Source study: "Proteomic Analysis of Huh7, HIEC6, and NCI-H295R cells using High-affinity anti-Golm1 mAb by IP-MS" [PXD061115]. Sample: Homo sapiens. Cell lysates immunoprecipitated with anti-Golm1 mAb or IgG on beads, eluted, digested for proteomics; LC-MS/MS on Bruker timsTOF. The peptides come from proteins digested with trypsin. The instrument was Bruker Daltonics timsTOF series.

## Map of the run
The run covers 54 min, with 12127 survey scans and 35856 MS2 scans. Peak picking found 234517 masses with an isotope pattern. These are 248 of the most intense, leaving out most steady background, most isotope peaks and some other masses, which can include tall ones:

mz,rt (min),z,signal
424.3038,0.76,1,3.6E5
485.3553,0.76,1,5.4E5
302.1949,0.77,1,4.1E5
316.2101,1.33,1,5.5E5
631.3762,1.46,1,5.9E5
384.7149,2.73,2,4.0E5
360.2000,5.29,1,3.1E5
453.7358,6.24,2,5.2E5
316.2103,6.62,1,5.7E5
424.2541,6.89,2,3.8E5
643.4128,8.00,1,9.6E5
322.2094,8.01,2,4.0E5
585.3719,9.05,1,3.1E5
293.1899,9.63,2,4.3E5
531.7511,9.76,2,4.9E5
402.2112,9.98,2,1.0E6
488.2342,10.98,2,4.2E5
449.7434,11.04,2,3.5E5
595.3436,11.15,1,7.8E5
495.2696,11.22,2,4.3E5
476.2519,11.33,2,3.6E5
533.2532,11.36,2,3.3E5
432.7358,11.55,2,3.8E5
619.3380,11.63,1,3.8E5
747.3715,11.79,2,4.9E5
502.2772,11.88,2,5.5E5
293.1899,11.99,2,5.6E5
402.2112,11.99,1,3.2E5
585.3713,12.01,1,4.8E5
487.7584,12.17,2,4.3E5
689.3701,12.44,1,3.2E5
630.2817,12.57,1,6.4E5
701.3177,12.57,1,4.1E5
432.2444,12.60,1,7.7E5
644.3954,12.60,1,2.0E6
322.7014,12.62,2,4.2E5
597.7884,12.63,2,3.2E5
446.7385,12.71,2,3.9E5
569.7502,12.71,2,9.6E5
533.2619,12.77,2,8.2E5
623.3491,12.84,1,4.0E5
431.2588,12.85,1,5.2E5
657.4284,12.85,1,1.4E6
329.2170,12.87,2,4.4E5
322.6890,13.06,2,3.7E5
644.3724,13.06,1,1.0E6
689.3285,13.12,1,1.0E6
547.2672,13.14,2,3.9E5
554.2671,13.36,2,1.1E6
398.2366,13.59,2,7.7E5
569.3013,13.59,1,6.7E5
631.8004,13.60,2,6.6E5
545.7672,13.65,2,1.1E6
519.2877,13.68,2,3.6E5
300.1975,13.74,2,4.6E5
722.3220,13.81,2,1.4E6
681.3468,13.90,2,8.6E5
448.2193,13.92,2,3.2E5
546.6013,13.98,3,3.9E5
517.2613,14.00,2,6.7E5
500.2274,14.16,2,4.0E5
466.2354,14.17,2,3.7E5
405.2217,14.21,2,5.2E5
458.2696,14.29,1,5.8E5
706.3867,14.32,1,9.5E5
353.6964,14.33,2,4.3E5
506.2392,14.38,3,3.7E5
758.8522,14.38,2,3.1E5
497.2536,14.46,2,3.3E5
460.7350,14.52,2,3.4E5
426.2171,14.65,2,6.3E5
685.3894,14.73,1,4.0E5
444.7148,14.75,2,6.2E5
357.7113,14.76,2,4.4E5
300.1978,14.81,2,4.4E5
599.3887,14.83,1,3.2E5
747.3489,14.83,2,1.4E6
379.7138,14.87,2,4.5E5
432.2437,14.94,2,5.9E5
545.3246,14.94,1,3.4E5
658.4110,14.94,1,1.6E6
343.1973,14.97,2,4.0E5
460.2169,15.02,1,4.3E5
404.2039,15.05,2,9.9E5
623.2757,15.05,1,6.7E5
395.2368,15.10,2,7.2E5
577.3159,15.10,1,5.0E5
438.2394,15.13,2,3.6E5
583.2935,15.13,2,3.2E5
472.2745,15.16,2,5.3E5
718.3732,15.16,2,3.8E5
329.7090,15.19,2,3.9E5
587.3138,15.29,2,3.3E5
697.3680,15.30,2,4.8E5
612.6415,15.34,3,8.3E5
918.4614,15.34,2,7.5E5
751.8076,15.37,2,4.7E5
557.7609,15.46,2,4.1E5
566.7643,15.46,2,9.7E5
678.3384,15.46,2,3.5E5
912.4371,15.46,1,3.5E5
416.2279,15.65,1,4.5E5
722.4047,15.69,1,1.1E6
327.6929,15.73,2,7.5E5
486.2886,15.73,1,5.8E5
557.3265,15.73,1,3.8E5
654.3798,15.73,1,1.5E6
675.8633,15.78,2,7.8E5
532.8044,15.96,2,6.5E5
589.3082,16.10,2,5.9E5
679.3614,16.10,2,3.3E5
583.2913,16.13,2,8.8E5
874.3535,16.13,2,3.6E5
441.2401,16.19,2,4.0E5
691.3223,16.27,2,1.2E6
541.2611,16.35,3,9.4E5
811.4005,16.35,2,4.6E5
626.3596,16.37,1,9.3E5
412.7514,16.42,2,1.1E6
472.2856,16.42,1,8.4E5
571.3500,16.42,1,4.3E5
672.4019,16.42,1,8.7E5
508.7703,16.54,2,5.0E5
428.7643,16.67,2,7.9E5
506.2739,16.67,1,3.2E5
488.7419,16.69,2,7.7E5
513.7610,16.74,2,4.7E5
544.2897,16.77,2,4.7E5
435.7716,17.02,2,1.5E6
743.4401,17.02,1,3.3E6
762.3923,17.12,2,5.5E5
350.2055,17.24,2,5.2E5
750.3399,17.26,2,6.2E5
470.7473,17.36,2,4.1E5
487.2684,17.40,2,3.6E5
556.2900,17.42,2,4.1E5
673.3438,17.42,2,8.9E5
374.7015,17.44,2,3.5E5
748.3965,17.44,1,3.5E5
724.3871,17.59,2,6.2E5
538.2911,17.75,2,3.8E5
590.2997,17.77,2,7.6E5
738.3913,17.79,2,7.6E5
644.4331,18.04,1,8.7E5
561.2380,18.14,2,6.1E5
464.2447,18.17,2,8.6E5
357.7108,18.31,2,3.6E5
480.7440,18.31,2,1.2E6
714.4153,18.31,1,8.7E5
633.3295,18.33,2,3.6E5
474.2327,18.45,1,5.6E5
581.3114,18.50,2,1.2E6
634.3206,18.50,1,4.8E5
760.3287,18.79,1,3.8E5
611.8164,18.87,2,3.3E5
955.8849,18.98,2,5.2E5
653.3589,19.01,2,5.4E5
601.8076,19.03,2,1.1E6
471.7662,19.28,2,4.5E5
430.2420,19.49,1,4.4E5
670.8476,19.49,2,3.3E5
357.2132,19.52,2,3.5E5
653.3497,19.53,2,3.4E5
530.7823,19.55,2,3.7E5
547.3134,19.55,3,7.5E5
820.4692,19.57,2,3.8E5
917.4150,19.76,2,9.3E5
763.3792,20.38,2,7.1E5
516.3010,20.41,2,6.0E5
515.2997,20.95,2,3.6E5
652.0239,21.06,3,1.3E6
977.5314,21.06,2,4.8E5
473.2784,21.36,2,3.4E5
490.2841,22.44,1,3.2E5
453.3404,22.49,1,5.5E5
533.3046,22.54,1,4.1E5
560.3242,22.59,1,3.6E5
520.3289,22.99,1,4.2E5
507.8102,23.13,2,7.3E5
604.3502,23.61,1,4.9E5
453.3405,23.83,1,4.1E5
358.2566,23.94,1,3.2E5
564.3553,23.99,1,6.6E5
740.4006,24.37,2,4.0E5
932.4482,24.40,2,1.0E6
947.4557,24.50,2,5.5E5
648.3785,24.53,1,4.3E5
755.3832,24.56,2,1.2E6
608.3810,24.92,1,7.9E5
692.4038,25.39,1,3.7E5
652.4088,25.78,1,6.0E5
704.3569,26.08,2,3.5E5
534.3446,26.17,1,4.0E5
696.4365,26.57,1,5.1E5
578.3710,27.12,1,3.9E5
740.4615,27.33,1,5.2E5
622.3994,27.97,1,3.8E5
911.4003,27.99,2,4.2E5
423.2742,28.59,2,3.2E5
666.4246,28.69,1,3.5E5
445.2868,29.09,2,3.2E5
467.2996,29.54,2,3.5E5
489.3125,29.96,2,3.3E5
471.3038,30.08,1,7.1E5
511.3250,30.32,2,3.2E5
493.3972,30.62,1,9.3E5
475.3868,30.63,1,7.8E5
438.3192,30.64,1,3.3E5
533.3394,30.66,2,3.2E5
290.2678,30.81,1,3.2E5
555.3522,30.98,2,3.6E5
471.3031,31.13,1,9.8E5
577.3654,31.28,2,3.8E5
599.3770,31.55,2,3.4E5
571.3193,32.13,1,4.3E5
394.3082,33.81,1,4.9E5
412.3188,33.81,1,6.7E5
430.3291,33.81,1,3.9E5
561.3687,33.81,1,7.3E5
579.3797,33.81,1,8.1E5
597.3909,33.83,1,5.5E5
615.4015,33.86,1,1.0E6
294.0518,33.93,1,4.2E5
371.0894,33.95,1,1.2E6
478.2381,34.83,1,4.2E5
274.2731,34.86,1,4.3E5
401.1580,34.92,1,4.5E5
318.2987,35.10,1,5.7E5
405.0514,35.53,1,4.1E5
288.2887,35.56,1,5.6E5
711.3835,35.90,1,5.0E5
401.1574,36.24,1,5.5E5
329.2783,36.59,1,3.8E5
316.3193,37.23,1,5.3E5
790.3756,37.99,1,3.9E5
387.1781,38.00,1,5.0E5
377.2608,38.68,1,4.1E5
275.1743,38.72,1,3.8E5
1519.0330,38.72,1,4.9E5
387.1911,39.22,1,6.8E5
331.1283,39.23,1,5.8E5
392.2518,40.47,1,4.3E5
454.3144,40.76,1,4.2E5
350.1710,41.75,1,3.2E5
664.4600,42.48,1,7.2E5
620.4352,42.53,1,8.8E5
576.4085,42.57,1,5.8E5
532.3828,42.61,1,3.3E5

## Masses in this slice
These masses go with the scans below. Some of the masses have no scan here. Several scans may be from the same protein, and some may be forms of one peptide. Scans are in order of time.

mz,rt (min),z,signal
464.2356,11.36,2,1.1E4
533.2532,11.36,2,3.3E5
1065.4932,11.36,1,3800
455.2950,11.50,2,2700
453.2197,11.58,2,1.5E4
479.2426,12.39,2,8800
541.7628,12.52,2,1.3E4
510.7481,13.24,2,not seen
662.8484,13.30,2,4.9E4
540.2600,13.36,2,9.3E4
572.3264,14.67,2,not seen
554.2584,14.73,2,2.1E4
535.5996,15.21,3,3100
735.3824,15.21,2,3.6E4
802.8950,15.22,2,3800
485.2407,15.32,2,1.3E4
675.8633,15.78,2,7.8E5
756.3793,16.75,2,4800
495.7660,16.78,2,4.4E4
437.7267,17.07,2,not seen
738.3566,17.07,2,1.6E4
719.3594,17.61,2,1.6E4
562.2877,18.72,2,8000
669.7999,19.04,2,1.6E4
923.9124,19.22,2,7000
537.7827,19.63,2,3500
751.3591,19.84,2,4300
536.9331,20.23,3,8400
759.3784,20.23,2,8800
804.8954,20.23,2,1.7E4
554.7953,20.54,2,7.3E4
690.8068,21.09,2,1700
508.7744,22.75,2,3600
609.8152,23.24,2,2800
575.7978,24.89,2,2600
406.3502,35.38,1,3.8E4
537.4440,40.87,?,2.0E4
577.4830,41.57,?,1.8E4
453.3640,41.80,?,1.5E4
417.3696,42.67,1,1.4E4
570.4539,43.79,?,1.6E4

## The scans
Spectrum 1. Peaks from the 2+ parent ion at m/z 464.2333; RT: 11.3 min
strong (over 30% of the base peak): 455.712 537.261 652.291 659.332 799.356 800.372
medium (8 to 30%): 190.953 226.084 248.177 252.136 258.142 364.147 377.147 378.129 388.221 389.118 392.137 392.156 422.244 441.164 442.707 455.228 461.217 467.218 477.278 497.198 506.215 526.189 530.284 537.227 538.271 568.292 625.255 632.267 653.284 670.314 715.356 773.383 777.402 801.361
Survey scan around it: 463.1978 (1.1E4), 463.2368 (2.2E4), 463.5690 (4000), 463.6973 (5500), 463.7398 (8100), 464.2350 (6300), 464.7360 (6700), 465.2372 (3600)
Match: KFDDFQK - 90%
Fragment matches: 422.24 is y3 | 537.26 is y4 | 652.29 is y5 | 799.36 is y6 | 506.22 is b4 | 653.28 is b5 | 258.14 is y2-NH3 | 248.18 is a2 | 455.23 is prec-H2O++ | 455.71 is prec-NH3++ | 378.13 is int(FDD)

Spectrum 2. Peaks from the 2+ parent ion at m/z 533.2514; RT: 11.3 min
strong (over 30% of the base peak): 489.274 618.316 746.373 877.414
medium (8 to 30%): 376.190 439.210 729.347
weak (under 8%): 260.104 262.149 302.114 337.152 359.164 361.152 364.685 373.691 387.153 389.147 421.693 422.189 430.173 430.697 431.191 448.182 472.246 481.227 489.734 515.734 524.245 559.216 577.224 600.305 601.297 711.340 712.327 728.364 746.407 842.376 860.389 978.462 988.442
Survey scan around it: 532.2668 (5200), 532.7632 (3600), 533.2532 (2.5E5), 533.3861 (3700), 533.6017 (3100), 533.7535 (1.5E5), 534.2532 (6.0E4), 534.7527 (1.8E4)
Match: STMQELNSR - 99%
Fragment matches: 262.15 is y2 | 376.19 is y3 | 489.27 is y4 | 618.32 is y5 | 746.37 is y6 | 373.69 is y6++ | 877.41 is y7 | 439.21 is y7++ | 978.46 is y8 | 489.73 is y8++ | 448.18 is b4 | 577.22 is b5 | 359.16 is y3-NH3 | 472.25 is y4-NH3 | 600.31 is y5-H2O | 728.36 is y6-H2O | 729.35 is y6-NH3 | 364.69 is y6-H2O++ | 860.39 is y7-NH3 | 430.70 is y7-NH3++ | 302.11 is b3-H2O | 430.17 is b4-H2O | 559.22 is b5-H2O | 524.25 is prec-H2O++ | 260.10 is int(MQ) | 361.15 is int(TMQ) | 389.15 is int(MQE)

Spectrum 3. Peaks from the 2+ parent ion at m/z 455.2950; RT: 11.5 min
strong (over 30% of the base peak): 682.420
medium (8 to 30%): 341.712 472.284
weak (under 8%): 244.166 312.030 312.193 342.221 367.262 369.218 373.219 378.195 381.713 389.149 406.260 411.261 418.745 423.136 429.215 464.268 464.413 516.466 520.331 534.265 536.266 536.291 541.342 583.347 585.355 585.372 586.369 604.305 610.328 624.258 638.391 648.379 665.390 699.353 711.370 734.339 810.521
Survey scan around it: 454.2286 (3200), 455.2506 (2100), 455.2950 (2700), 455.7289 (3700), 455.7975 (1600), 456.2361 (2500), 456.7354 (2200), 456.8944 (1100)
Match: VKPIVTPR - 99%
Fragment matches: 373.22 is y3 | 472.28 is y4 | 585.37 is y5 | 682.42 is y6 | 341.71 is y6++ | 810.52 is y7 | 665.39 is y6-NH3 | 411.26 is int(PIVT)

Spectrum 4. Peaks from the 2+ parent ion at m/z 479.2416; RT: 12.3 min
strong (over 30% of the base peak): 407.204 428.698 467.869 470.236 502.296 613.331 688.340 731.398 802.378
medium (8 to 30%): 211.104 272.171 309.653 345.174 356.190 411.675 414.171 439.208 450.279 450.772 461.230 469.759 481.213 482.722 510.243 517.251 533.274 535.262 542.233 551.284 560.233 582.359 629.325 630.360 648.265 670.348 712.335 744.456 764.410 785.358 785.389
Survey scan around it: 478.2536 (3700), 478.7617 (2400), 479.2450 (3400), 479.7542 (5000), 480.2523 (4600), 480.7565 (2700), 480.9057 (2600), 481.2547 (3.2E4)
Match: (+42.01)-LNHQEFK - 85%
Fragment matches: 551.28 is y4 | 688.34 is y5 | 802.38 is y6 | 407.20 is b3 | 535.26 is b4 | 533.27 is y4-H2O | 785.36 is y6-NH3 | 517.25 is b4-H2O | 470.24 is prec-H2O++ | 542.23 is int(HQEF)

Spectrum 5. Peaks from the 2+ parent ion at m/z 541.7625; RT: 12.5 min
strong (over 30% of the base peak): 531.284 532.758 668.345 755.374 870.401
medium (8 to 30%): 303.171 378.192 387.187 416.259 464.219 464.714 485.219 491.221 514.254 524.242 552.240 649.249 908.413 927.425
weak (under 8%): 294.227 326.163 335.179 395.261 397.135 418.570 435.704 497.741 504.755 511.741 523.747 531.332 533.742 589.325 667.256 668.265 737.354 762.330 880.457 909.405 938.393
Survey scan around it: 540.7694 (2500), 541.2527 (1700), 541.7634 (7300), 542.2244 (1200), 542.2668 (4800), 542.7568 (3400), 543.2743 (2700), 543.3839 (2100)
Match: (+42.01)-LGDSHDLQR - 85%
Fragment matches: 303.17 is y2 | 416.26 is y3 | 531.28 is y4 | 668.35 is y5 | 755.37 is y6 | 378.19 is y6++ | 870.40 is y7 | 435.70 is y7++ | 927.43 is y8 | 464.22 is y8++ | 552.24 is b5 | 667.26 is b6 | 908.41 is b8 | 514.25 is y4-NH3 | 326.16 is y5-NH3++ | 737.35 is y6-H2O | 909.41 is y8-H2O | 649.25 is b6-H2O | 762.33 is b7-H2O | 524.24 is a5 | 532.76 is prec-H2O++

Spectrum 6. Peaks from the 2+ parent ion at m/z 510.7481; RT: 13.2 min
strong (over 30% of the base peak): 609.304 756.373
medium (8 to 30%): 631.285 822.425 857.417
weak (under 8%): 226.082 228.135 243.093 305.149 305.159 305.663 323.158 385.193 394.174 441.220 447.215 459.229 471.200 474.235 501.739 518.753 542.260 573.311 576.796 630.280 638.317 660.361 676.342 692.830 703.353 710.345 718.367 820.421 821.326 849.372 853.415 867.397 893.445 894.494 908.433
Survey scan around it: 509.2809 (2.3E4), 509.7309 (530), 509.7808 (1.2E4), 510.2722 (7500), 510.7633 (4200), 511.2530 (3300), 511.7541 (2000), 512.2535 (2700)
Match: YTFPAEHR - 70%
Fragment matches: 441.22 is y3 | 609.30 is y5 | 305.16 is y5++ | 756.37 is y6 | 857.42 is y7 | 394.17 is b3-H2O | 501.74 is prec-H2O++

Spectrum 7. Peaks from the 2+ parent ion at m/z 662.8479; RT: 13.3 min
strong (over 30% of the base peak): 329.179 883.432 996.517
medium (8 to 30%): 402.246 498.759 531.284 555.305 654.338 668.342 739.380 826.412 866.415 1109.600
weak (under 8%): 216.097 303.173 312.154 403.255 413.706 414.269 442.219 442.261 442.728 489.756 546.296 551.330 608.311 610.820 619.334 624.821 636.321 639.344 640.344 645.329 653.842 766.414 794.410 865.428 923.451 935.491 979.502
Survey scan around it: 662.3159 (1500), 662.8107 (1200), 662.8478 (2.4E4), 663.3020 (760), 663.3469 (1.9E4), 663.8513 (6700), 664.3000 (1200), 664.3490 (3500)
Match: SQLLGSAHEVQR - 99%
Fragment matches: 303.17 is y2 | 402.25 is y3 | 531.28 is y4 | 668.34 is y5 | 739.38 is y6 | 826.41 is y7 | 413.71 is y7++ | 883.43 is y8 | 442.22 is y8++ | 996.52 is y9 | 498.76 is y9++ | 1109.60 is y10 | 555.31 is y10++ | 619.33 is y11++ | 216.10 is b2 | 329.18 is b3 | 442.26 is b4 | 794.41 is b8 | 923.45 is b9 | 865.43 is y8-H2O | 866.42 is y8-NH3 | 979.50 is y9-NH3 | 489.76 is y9-H2O++ | 546.30 is y10-H2O++ | 610.82 is y11-NH3++ | 312.15 is b3-NH3 | 639.34 is b7-H2O | 414.27 is a4 | 766.41 is a8 | 653.84 is prec-H2O++ | 654.34 is prec-NH3++

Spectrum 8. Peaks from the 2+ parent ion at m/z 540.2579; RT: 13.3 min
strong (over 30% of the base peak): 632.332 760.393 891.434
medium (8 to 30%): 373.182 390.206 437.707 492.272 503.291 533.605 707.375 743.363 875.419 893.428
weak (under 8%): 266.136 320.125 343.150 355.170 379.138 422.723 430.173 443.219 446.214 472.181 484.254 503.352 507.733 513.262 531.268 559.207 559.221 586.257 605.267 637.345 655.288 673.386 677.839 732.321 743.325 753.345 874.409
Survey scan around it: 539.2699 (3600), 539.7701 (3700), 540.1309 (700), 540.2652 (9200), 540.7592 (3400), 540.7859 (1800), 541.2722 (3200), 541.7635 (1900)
Compared with scan 2, the neutral mass is about 14.01 Da heavier. Shifted by that mass: scan 2's y3 to 390.21, y4 to 503.29, y5 to 632.33, y6 to 760.39, y7 to 891.43.
Match: STMQELNSR(+14.02) - 85%
Fragment matches: 390.21 is y3 | 503.29 is y4 | 632.33 is y5 | 760.39 is y6 | 891.43 is y7 | 446.21 is y7++ | 320.13 is b3 | 373.18 is y3-NH3 | 743.36 is y6-NH3 | 874.41 is y7-NH3 | 437.71 is y7-NH3++ | 430.17 is b4-H2O | 559.22 is b5-H2O

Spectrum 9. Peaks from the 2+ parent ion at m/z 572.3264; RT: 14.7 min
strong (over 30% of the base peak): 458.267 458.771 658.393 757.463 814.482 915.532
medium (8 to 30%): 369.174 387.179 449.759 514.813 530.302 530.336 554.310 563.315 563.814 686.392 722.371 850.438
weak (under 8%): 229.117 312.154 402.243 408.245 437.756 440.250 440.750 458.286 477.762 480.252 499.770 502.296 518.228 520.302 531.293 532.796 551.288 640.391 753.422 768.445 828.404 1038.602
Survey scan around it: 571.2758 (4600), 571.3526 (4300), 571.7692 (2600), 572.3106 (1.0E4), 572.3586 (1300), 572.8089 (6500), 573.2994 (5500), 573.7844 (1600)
Match: DLTGVQNLRK - 99%
Fragment matches: 530.34 is y4 | 658.39 is y5 | 757.46 is y6 | 814.48 is y7 | 915.53 is y8 | 458.27 is y8++ | 514.81 is y9++ | 229.12 is b2 | 387.18 is b4 | 449.76 is y8-NH3++ | 312.15 is b3-H2O | 369.17 is b4-H2O | 563.32 is prec-H2O++ | 563.81 is prec-NH3++ | 458.77 is y8++ M+1

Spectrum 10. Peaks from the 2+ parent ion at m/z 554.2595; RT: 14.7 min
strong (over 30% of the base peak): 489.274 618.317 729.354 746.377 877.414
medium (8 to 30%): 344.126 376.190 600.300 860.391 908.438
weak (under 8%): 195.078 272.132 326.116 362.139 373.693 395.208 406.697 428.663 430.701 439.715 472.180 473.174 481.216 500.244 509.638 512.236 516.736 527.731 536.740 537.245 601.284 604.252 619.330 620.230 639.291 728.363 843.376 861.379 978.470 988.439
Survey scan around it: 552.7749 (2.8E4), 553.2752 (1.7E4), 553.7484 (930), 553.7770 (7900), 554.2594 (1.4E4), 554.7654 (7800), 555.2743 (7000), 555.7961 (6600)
Against scan 2, the neutral mass is about 42.02 Da heavier. Recurring here: that scan's y3, y4, y5, y6, y6++, y7 and y8.
Match: (+42.01)-STMQELNSR - 85%
Fragment matches: 376.19 is y3 | 489.27 is y4 | 618.32 is y5 | 746.38 is y6 | 373.69 is y6++ | 877.41 is y7 | 978.47 is y8 | 362.14 is b3 | 600.30 is y5-H2O | 601.28 is y5-NH3 | 728.36 is y6-H2O | 729.35 is y6-NH3 | 860.39 is y7-NH3 | 430.70 is y7-NH3++ | 481.22 is y8-NH3++ | 344.13 is b3-H2O | 472.18 is b4-H2O | 473.17 is b4-NH3

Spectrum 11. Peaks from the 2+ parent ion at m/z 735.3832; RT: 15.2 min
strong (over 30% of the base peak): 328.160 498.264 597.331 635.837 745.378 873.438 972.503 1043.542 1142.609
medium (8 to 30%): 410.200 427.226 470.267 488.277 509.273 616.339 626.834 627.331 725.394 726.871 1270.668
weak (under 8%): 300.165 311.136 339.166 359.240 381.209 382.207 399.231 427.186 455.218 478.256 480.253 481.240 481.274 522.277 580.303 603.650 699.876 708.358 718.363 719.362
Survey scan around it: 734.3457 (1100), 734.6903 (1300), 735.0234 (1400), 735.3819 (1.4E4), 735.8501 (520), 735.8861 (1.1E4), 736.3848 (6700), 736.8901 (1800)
Match: AQQVAVQEQEIAR - 99%
Fragment matches: 359.24 is y3 | 488.28 is y4 | 616.34 is y5 | 745.38 is y6 | 873.44 is y7 | 972.50 is y8 | 1043.54 is y9 | 522.28 is y9++ | 1142.61 is y10 | 1270.67 is y11 | 635.84 is y11++ | 328.16 is b3 | 427.23 is b4 | 498.26 is b5 | 597.33 is b6 | 725.39 is b7 | 470.27 is y4-H2O | 626.83 is y11-H2O++ | 627.33 is y11-NH3++ | 311.14 is b3-NH3 | 410.20 is b4-NH3 | 480.25 is b5-H2O | 481.24 is b5-NH3 | 580.30 is b6-NH3 | 708.36 is b7-NH3 | 300.17 is a3 | 399.23 is a4 | 726.87 is prec-NH3++

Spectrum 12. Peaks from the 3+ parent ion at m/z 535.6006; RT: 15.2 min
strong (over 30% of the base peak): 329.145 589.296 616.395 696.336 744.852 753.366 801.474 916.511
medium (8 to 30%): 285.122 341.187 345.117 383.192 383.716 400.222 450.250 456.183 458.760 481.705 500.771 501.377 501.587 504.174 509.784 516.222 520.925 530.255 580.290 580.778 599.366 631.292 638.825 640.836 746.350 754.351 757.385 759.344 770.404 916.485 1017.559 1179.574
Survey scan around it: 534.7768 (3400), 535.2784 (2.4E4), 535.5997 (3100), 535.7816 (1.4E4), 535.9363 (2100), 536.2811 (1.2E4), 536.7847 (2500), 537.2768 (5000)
Match: VNDVC(+57.02)TN(+0.98)GQDLIKK - 99%
Fragment matches: 501.38 is y4 | 616.40 is y5 | 801.47 is y7 | 916.51 is y8 | 458.76 is y8++ | 1017.56 is y9 | 589.30 is y10++ | 638.83 is y11++ | 696.34 is y12++ | 753.37 is y13++ | 329.15 is b3 | 599.37 is y5-NH3 | 450.25 is y8-NH3++ | 500.77 is y9-NH3++ | 580.29 is y10-H2O++ | 580.78 is y10-NH3++ | 744.85 is y13-NH3++

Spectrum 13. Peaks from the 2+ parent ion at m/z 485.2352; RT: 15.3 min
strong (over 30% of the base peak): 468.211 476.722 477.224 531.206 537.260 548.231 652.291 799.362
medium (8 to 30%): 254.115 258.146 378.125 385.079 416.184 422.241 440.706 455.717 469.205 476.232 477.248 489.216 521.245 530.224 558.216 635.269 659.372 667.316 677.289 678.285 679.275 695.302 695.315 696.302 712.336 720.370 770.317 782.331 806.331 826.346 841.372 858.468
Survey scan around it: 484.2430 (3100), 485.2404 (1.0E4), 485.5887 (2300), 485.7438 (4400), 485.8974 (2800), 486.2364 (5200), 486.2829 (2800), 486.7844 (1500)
Relative to scan 1, the neutral mass is about 42.00 Da heavier. Shared peaks include scan 1's y3, y4, y5 and y6. Moved by the same mass: scan 1's b4 to 548.23, b5 to 695.30.
Match: (+42.01)-KFDDFQK - 90%
Fragment matches: 422.24 is y3 | 537.26 is y4 | 652.29 is y5 | 799.36 is y6 | 548.23 is b4 | 695.30 is b5 | 258.15 is y2-NH3 | 635.27 is y5-NH3 | 782.33 is y6-NH3 | 416.18 is b3-NH3 | 530.22 is b4-H2O | 531.21 is b4-NH3 | 677.29 is b5-H2O | 678.29 is b5-NH3 | 806.33 is b6-NH3 | 476.23 is prec-H2O++ | 476.72 is prec-NH3++ | 378.13 is int(FDD)

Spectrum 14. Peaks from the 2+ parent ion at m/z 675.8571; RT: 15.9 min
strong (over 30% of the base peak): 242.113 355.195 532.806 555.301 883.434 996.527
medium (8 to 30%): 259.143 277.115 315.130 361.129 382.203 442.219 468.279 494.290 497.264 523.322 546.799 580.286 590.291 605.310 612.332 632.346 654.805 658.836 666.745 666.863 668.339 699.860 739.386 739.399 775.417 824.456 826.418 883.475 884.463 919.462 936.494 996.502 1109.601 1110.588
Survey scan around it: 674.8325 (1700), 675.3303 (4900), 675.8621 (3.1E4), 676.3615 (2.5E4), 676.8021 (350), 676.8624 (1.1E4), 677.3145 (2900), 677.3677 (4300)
Against scan 7, this peptide measures about 26.02 Da heavier. Recurring here: scan 7's y5, y6, y7, y8, y8++, y9, y10 and y10++. Moved by the same mass: that scan's b2 to 242.11, b3 to 355.20, b4 to 468.28.
Match: (+26.02)-SQLLGSAHEVQR - 75%
Fragment matches: 668.34 is y5 | 739.39 is y6 | 826.42 is y7 | 883.43 is y8 | 442.22 is y8++ | 996.53 is y9 | 1109.60 is y10 | 555.30 is y10++ | 242.11 is b2 | 355.20 is b3 | 468.28 is b4 | 612.33 is b6 | 546.80 is y10-NH3++ | 580.29 is b11-NH3++ | 666.86 is prec-H2O++

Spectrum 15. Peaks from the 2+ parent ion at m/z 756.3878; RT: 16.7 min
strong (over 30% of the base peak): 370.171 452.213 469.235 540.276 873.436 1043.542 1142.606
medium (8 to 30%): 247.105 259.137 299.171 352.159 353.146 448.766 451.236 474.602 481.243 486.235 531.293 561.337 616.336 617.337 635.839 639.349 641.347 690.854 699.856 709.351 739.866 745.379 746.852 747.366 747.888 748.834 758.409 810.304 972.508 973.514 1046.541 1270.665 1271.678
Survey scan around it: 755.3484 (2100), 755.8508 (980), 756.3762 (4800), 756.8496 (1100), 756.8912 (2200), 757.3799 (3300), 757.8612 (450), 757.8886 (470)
Relative to scan 11, this peptide measures about 42.01 Da heavier. The peaks in common include scan 11's y5, y6, y7, y8, y9, y10, y11 and y11++. Moved by the same mass: that scan's b3 to 370.17, b4 to 469.24, b5 to 540.28, b6 to 639.35.
Match: (+42.01)-AQQVAVQEQEIAR - 85%
Fragment matches: 616.34 is y5 | 745.38 is y6 | 873.44 is y7 | 972.51 is y8 | 1043.54 is y9 | 1142.61 is y10 | 1270.67 is y11 | 635.84 is y11++ | 699.86 is y12++ | 370.17 is b3 | 469.24 is b4 | 540.28 is b5 | 639.35 is b6 | 690.85 is y12-H2O++ | 352.16 is b3-H2O | 353.15 is b3-NH3 | 452.21 is b4-NH3 | 747.89 is prec-NH3++ | 299.17 is int(QVA) | 973.51 is y8 M+1 | 1271.68 is y11 M+1

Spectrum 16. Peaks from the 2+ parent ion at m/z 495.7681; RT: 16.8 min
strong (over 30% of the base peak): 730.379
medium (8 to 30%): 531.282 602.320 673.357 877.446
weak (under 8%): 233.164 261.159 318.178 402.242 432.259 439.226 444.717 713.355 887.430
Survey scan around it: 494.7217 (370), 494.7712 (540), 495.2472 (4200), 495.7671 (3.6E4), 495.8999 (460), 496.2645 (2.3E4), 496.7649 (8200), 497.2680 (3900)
Match: LFGAAEVQR - 99%
Fragment matches: 402.24 is y3 | 531.28 is y4 | 602.32 is y5 | 673.36 is y6 | 730.38 is y7 | 877.45 is y8 | 439.23 is y8++ | 261.16 is b2 | 318.18 is b3 | 713.36 is y7-NH3 | 233.16 is a2

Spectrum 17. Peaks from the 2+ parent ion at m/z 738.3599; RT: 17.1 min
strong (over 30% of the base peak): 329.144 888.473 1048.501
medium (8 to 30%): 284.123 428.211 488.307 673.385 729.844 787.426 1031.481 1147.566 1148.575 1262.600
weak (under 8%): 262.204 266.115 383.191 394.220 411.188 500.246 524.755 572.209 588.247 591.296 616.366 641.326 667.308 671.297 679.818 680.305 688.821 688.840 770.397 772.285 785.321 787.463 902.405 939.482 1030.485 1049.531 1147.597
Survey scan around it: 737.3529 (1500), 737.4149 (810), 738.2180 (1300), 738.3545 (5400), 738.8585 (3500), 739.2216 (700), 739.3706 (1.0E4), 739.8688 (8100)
Against scan 12, the neutral mass is about 129.07 Da lighter. Shared peaks include that scan's b3. Moved by the same mass, divided by the ion's charge: scan 12's y8 to 787.43 (y7 here), y8++ to 394.22 (y7++ here), y9 to 888.47 (y8 here), y10++ to 524.76 (y9++ here), y13++ to 688.82 (y12++ here).
Match: VNDVC(+57.02)TNGQDLIK - 99%
Fragment matches: 488.31 is y4 | 616.37 is y5 | 673.39 is y6 | 787.43 is y7 | 394.22 is y7++ | 888.47 is y8 | 1048.50 is y9 | 524.76 is y9++ | 1147.57 is y10 | 1262.60 is y11 | 688.82 is y12++ | 329.14 is b3 | 428.21 is b4 | 588.25 is b5 | 770.40 is y7-NH3 | 1030.49 is y9-H2O | 1031.48 is y9-NH3 | 679.82 is y12-H2O++ | 680.31 is y12-NH3++ | 411.19 is b4-NH3 | 785.32 is b7-H2O | 729.84 is prec-NH3++ | 1148.58 is y10 M+1

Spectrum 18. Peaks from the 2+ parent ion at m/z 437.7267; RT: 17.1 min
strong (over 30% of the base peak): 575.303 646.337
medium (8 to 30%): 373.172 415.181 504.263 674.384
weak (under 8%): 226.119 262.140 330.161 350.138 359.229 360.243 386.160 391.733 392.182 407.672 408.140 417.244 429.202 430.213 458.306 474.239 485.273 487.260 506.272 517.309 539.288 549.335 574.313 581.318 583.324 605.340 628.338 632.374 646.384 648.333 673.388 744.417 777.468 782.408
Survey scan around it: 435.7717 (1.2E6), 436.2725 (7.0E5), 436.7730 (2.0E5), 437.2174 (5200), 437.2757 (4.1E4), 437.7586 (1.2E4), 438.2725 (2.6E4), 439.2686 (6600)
Match: DLAALEDK - 80%
Fragment matches: 262.14 is y2 | 504.26 is y4 | 575.30 is y5 | 646.34 is y6 | 373.17 is y3-H2O | 628.34 is y6-H2O

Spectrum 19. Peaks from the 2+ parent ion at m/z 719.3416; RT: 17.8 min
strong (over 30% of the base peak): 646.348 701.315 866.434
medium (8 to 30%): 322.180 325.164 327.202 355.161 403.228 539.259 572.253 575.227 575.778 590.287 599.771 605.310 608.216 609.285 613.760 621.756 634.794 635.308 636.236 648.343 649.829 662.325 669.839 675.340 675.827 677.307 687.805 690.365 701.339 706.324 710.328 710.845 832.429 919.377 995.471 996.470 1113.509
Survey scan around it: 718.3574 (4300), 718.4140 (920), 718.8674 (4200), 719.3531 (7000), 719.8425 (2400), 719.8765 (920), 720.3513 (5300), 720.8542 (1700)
Match: no peptide assigned

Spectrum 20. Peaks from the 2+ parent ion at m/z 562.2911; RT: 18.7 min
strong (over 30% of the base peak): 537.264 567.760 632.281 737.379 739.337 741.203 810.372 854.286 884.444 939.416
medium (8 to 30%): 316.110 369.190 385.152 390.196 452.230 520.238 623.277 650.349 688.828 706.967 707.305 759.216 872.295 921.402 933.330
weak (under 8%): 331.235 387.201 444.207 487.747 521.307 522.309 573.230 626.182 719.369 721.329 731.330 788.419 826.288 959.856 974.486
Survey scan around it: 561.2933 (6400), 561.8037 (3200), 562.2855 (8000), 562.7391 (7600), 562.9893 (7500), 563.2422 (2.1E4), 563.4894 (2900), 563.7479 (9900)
Match: (-17.03)-QKFSEQVFK - 90%
Fragment matches: 521.31 is y4 | 650.35 is y5 | 737.38 is y6 | 369.19 is y6++ | 884.44 is y7 | 387.20 is b3 | 731.33 is b6 | 719.37 is y6-H2O
Probably mixed in: EC(+57.02)C(+57.02)HGDLLEC(+57.02)ADDRADLAK/4 at m/z 562.74, with 331.24 is y3 | 759.22 is b6 | 788.42 is y7 | 872.30 is b7 | 974.49 is y9

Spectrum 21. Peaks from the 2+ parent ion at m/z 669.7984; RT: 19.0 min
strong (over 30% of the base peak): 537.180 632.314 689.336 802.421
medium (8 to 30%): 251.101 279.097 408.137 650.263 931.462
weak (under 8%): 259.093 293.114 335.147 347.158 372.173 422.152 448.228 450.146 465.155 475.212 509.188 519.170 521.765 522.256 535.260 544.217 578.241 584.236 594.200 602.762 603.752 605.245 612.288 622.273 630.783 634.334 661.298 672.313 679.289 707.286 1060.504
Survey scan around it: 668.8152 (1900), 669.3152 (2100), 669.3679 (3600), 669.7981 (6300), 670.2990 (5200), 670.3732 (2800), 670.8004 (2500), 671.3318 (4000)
Match: DYEEIGPSIC(+57.02)R - 99%
Fragment matches: 335.15 is y2 | 448.23 is y3 | 535.26 is y4 | 632.31 is y5 | 689.34 is y6 | 802.42 is y7 | 931.46 is y8 | 1060.50 is y9 | 612.29 is y10++ | 279.10 is b2 | 408.14 is b3 | 537.18 is b4 | 650.26 is b5 | 707.29 is b6 | 672.31 is y6-NH3 | 519.17 is b4-H2O | 251.10 is a2 | 509.19 is a4 | 622.27 is a5 | 679.29 is a6 | 259.09 is int(EE) | 293.11 is int(YE) | 372.17 is int(EEI) | 422.15 is int(YEE)

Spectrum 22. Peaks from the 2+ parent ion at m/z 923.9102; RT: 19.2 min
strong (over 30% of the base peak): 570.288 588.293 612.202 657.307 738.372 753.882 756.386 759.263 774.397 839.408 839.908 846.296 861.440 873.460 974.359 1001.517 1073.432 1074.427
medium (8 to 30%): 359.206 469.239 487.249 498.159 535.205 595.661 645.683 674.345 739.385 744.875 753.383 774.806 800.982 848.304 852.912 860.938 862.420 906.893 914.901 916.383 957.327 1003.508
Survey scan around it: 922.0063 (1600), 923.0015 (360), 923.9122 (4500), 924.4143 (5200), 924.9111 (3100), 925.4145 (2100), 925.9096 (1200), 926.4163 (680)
Match: VTQGTTSVVQSFNRGDC(+47.98) - 85%
Fragment matches: 498.16 is y4 | 612.20 is y5 | 759.26 is y6 | 846.30 is y7 | 974.36 is y8 | 1073.43 is y9 | 487.25 is b5 | 588.29 is b6 | 774.40 is b8 | 873.46 is b9 | 1001.52 is b10 | 753.38 is b14++ | 839.41 is b16++ | 957.33 is y8-NH3 | 469.24 is b5-H2O | 570.29 is b6-H2O | 657.31 is b7-H2O | 756.39 is b8-H2O | 744.88 is b14-NH3++ | 914.90 is prec-H2O++ | 753.88 is b14++ M+1 | 839.91 is b16++ M+1 | 1074.43 is y9 M+1

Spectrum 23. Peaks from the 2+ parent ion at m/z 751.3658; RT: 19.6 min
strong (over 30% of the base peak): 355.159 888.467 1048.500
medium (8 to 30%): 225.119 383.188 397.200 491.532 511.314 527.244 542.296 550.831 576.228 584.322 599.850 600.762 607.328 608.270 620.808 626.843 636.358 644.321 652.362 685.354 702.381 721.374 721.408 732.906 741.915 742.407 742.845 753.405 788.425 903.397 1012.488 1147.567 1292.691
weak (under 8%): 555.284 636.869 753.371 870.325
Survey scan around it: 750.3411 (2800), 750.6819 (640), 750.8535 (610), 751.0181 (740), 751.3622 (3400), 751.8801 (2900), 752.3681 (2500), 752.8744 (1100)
Match: (+26.02)-VNDVC(+57.02)TNGQDLIK - 40%
Fragment matches: 888.47 is y8 | 1048.50 is y9 | 1147.57 is y10 | 355.16 is b3 | 742.85 is prec-NH3++

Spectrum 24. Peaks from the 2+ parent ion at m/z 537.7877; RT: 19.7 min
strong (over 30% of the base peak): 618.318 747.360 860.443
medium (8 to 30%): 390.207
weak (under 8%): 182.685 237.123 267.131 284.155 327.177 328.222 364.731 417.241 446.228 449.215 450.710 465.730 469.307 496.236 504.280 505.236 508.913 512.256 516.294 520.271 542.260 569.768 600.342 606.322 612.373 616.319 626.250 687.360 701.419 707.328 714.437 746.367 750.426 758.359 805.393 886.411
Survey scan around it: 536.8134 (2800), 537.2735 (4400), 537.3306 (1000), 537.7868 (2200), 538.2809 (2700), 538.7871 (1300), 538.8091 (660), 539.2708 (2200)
Match: no peptide assigned

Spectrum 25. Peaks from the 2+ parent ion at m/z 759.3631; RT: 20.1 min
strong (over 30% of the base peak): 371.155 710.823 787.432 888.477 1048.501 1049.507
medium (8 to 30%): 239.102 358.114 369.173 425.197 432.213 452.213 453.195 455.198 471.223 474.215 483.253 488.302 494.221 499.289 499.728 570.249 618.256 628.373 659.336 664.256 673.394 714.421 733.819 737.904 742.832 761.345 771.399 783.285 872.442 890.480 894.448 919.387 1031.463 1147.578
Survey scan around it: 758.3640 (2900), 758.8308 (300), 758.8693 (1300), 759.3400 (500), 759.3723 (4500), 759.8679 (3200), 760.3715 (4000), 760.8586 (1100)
Relative to scan 17, the neutral mass is about 42.01 Da heavier. Recurring here: scan 17's y4, y6, y7, y8, y9 and y10. Moved by the same mass: scan 17's b3 to 371.16.
Match: (+42.01)-VNDVC(+57.02)TNGQDLIK - 80%
Fragment matches: 488.30 is y4 | 673.39 is y6 | 787.43 is y7 | 888.48 is y8 | 1048.50 is y9 | 1147.58 is y10 | 371.16 is b3 | 1031.46 is y9-NH3 | 239.10 is b2-NH3 | 452.21 is b4-H2O | 453.20 is b4-NH3

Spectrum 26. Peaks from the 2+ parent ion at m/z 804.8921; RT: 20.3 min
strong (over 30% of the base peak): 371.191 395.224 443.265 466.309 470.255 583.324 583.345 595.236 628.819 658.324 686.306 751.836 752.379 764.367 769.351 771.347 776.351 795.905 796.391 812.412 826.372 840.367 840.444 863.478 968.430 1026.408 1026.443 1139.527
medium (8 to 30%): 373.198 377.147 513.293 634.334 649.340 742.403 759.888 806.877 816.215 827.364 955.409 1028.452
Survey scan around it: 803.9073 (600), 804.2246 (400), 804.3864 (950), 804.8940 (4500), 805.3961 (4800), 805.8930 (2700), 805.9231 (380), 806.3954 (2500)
Match: LAVDALAEGGSEAYSR - 90%
Fragment matches: 769.35 is y7 | 826.37 is y8 | 955.41 is y9 | 1026.44 is y10 | 1139.53 is y11 | 470.26 is b5 | 583.35 is b6 | 840.44 is b9 | 795.91 is prec-H2O++ | 796.39 is prec-NH3++ | 371.19 is int(DALA)

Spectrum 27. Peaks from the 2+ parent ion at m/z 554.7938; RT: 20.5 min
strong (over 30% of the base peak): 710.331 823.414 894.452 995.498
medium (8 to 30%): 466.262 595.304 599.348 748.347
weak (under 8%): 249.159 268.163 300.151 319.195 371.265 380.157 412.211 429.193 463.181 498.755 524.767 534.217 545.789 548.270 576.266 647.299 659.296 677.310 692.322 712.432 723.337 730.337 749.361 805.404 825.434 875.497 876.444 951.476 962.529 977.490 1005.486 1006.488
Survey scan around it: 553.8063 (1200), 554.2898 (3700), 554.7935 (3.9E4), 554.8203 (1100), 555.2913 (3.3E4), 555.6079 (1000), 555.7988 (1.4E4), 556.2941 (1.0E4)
Match: ITALDEFATK - 99%
Fragment matches: 319.20 is y3 | 466.26 is y4 | 595.30 is y5 | 710.33 is y6 | 823.41 is y7 | 412.21 is y7++ | 894.45 is y8 | 995.50 is y9 | 692.32 is y6-H2O | 805.40 is y7-H2O | 876.44 is y8-H2O | 977.49 is y9-H2O | 268.16 is b3-H2O | 545.79 is prec-H2O++ | 429.19 is int(ALDE) | 463.18 is int(DEFA)

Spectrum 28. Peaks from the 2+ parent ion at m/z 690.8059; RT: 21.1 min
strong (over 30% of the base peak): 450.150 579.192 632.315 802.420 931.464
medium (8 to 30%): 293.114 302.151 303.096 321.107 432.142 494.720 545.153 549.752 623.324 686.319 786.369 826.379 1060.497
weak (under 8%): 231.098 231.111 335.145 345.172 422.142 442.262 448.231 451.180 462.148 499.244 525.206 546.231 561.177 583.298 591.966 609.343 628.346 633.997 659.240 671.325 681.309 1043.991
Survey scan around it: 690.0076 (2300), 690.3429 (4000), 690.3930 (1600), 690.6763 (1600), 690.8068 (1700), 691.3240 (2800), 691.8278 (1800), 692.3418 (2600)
Against scan 21, the neutral mass is about 42.01 Da heavier. Shared peaks include scan 21's y2, y3, y5, y7, y8 and y9. Moved by the same mass: scan 21's b2 to 321.11, b3 to 450.15, b4 to 579.19.
Match: (+42.01)-DYEEIGPSIC(+57.02)R - 85%
Fragment matches: 335.15 is y2 | 448.23 is y3 | 632.32 is y5 | 345.17 is y6++ | 802.42 is y7 | 931.46 is y8 | 1060.50 is y9 | 321.11 is b2 | 450.15 is b3 | 579.19 is b4 | 671.33 is y6-H2O | 303.10 is b2-H2O | 432.14 is b3-H2O | 561.18 is b4-H2O | 293.11 is a2

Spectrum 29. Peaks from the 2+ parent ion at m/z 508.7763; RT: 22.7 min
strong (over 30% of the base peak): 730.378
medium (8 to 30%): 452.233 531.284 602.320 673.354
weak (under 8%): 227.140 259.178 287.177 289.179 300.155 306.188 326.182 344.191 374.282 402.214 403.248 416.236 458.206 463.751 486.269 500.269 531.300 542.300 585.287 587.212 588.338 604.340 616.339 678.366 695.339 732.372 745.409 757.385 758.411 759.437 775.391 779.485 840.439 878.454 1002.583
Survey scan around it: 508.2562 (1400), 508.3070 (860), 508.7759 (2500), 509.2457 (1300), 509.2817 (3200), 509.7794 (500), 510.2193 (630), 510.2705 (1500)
Compared with scan 16, the neutral mass is about 26.02 Da heavier. Shared peaks include scan 16's y4, y5, y6 and y7. Moved by the same mass: scan 16's b2 to 287.18, b3 to 344.19.
Match: (+26.02)-LFGAAEVQR - 60%
Fragment matches: 531.28 is y4 | 602.32 is y5 | 673.35 is y6 | 730.38 is y7 | 287.18 is b2 | 344.19 is b3 | 486.27 is b5 | 585.29 is y5-NH3 | 326.18 is b3-H2O | 259.18 is a2 | 500.27 is prec-NH3++ | 300.16 is int(AEV)

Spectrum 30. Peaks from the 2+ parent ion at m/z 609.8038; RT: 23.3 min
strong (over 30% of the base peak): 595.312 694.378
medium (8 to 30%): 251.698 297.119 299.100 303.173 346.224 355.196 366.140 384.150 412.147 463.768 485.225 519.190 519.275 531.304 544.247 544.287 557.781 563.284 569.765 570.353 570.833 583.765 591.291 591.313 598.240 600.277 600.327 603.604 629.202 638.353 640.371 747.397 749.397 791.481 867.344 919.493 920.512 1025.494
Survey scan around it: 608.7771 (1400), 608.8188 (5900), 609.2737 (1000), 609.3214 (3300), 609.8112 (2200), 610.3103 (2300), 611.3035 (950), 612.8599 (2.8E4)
Match: (-17.03)-QANDLVSTLM(+15.99)K - 90%
Fragment matches: 595.31 is y5 | 694.38 is y6 | 297.12 is b3 | 412.15 is b4 | 384.15 is a4

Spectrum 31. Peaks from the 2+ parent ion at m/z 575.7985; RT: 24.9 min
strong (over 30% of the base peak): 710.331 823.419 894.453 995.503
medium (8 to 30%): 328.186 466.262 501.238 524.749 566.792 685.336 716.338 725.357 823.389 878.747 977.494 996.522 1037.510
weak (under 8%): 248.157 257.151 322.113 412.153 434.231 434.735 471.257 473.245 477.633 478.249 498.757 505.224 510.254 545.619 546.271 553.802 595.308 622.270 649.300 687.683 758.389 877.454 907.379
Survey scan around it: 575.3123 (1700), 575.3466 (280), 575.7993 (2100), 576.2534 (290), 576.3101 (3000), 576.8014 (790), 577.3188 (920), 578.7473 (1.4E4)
Compared with scan 27, this peptide measures about 42.01 Da heavier. Recurring here: that scan's y4, y5, y6, y7, y8 and y9.
Match: (+42.01)-ITALDEFATK - 85%
Fragment matches: 248.16 is y2 | 466.26 is y4 | 595.31 is y5 | 710.33 is y6 | 823.42 is y7 | 894.45 is y8 | 995.50 is y9 | 257.15 is b2 | 328.19 is b3 | 685.34 is b6 | 977.49 is y9-H2O | 566.79 is prec-H2O++ | 505.22 is int(LDEF)

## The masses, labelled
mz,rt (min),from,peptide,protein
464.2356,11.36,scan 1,KFDDFQK,SPTAN1
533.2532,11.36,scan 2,STMQELNSR,"KRT9 (or a close relative), a contaminant"
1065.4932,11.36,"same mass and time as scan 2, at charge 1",STMQELNSR,"KRT9 (or a close relative), a contaminant"
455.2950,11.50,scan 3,VKPIVTPR,GDA
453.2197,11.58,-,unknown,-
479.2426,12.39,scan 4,(+42.01)-LNHQEFK,SPTAN1
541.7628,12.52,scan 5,(+42.01)-LGDSHDLQR,SPTAN1
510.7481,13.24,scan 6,YTFPAEHR (uncertain),"GDA, if the peptide is right"
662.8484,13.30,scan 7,SQLLGSAHEVQR,SPTAN1
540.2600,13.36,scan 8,STMQELNSR(+14.02),"KRT9 (or a close relative), a contaminant"
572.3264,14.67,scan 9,DLTGVQNLRK,SPTAN1
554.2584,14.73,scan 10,(+42.01)-STMQELNSR,"KRT9 (or a close relative), a contaminant"
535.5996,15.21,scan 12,VNDVC(+57.02)TN(+0.98)GQDLIKK,SPTAN1
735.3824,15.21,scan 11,AQQVAVQEQEIAR,FLOT1
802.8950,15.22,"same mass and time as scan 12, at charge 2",VNDVC(+57.02)TN(+0.98)GQDLIKK,SPTAN1
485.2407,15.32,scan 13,(+42.01)-KFDDFQK,SPTAN1
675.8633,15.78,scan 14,(+26.02)-SQLLGSAHEVQR (uncertain),"SPTAN1, if the peptide is right"
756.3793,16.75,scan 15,(+42.01)-AQQVAVQEQEIAR,FLOT1
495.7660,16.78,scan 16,LFGAAEVQR,SPTAN1
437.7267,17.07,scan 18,DLAALEDK (uncertain),"SPTAN1, if the peptide is right"
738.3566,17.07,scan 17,VNDVC(+57.02)TNGQDLIK,SPTAN1
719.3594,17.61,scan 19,unknown,-
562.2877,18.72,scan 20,(-17.03)-QKFSEQVFK,FLOT1
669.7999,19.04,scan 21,DYEEIGPSIC(+57.02)R,ACTR3
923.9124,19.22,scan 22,VTQGTTSVVQSFNRGDC(+47.98),-
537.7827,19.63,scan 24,unknown,-
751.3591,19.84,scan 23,(+26.02)-VNDVC(+57.02)TNGQDLIK (only a guess),"SPTAN1, if the peptide is right"
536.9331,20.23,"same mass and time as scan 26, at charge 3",LAVDALAEGGSEAYSR,FAM83H
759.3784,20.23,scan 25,(+42.01)-VNDVC(+57.02)TNGQDLIK (uncertain),"SPTAN1, if the peptide is right"
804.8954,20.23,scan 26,LAVDALAEGGSEAYSR,FAM83H
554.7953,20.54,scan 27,ITALDEFATK,SPTAN1
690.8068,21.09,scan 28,(+42.01)-DYEEIGPSIC(+57.02)R,ACTR3
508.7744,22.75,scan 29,(+26.02)-LFGAAEVQR (uncertain),"SPTAN1, if the peptide is right"
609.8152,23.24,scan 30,(-17.03)-QANDLVSTLM(+15.99)K,MYO1E
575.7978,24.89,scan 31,(+42.01)-ITALDEFATK,SPTAN1
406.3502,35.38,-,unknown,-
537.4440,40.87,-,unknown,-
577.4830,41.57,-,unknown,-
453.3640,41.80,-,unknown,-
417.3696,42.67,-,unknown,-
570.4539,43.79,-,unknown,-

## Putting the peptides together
- Scans 1, 4, 5, 7, 9, 12, 13, 16, 17, 27 and 31: 9 peptides of Spectrin alpha chain, non-erythrocytic 1 (SPTAN1, Q13813). These scans cover residues 251-259, 523-532, 1132-1138, 1226-1237, 1335-1343, 1795-1804, 1926-1939 and 2343-2349 of its 2472 residues. Scans 14, 18, 23, 25 and 29 may belong here too.
- Scans 11, 15 and 20: 2 peptides of Flotillin-1 (FLOT1, O75955). These scans cover residues 125-133 and 262-274 of its 427 residues.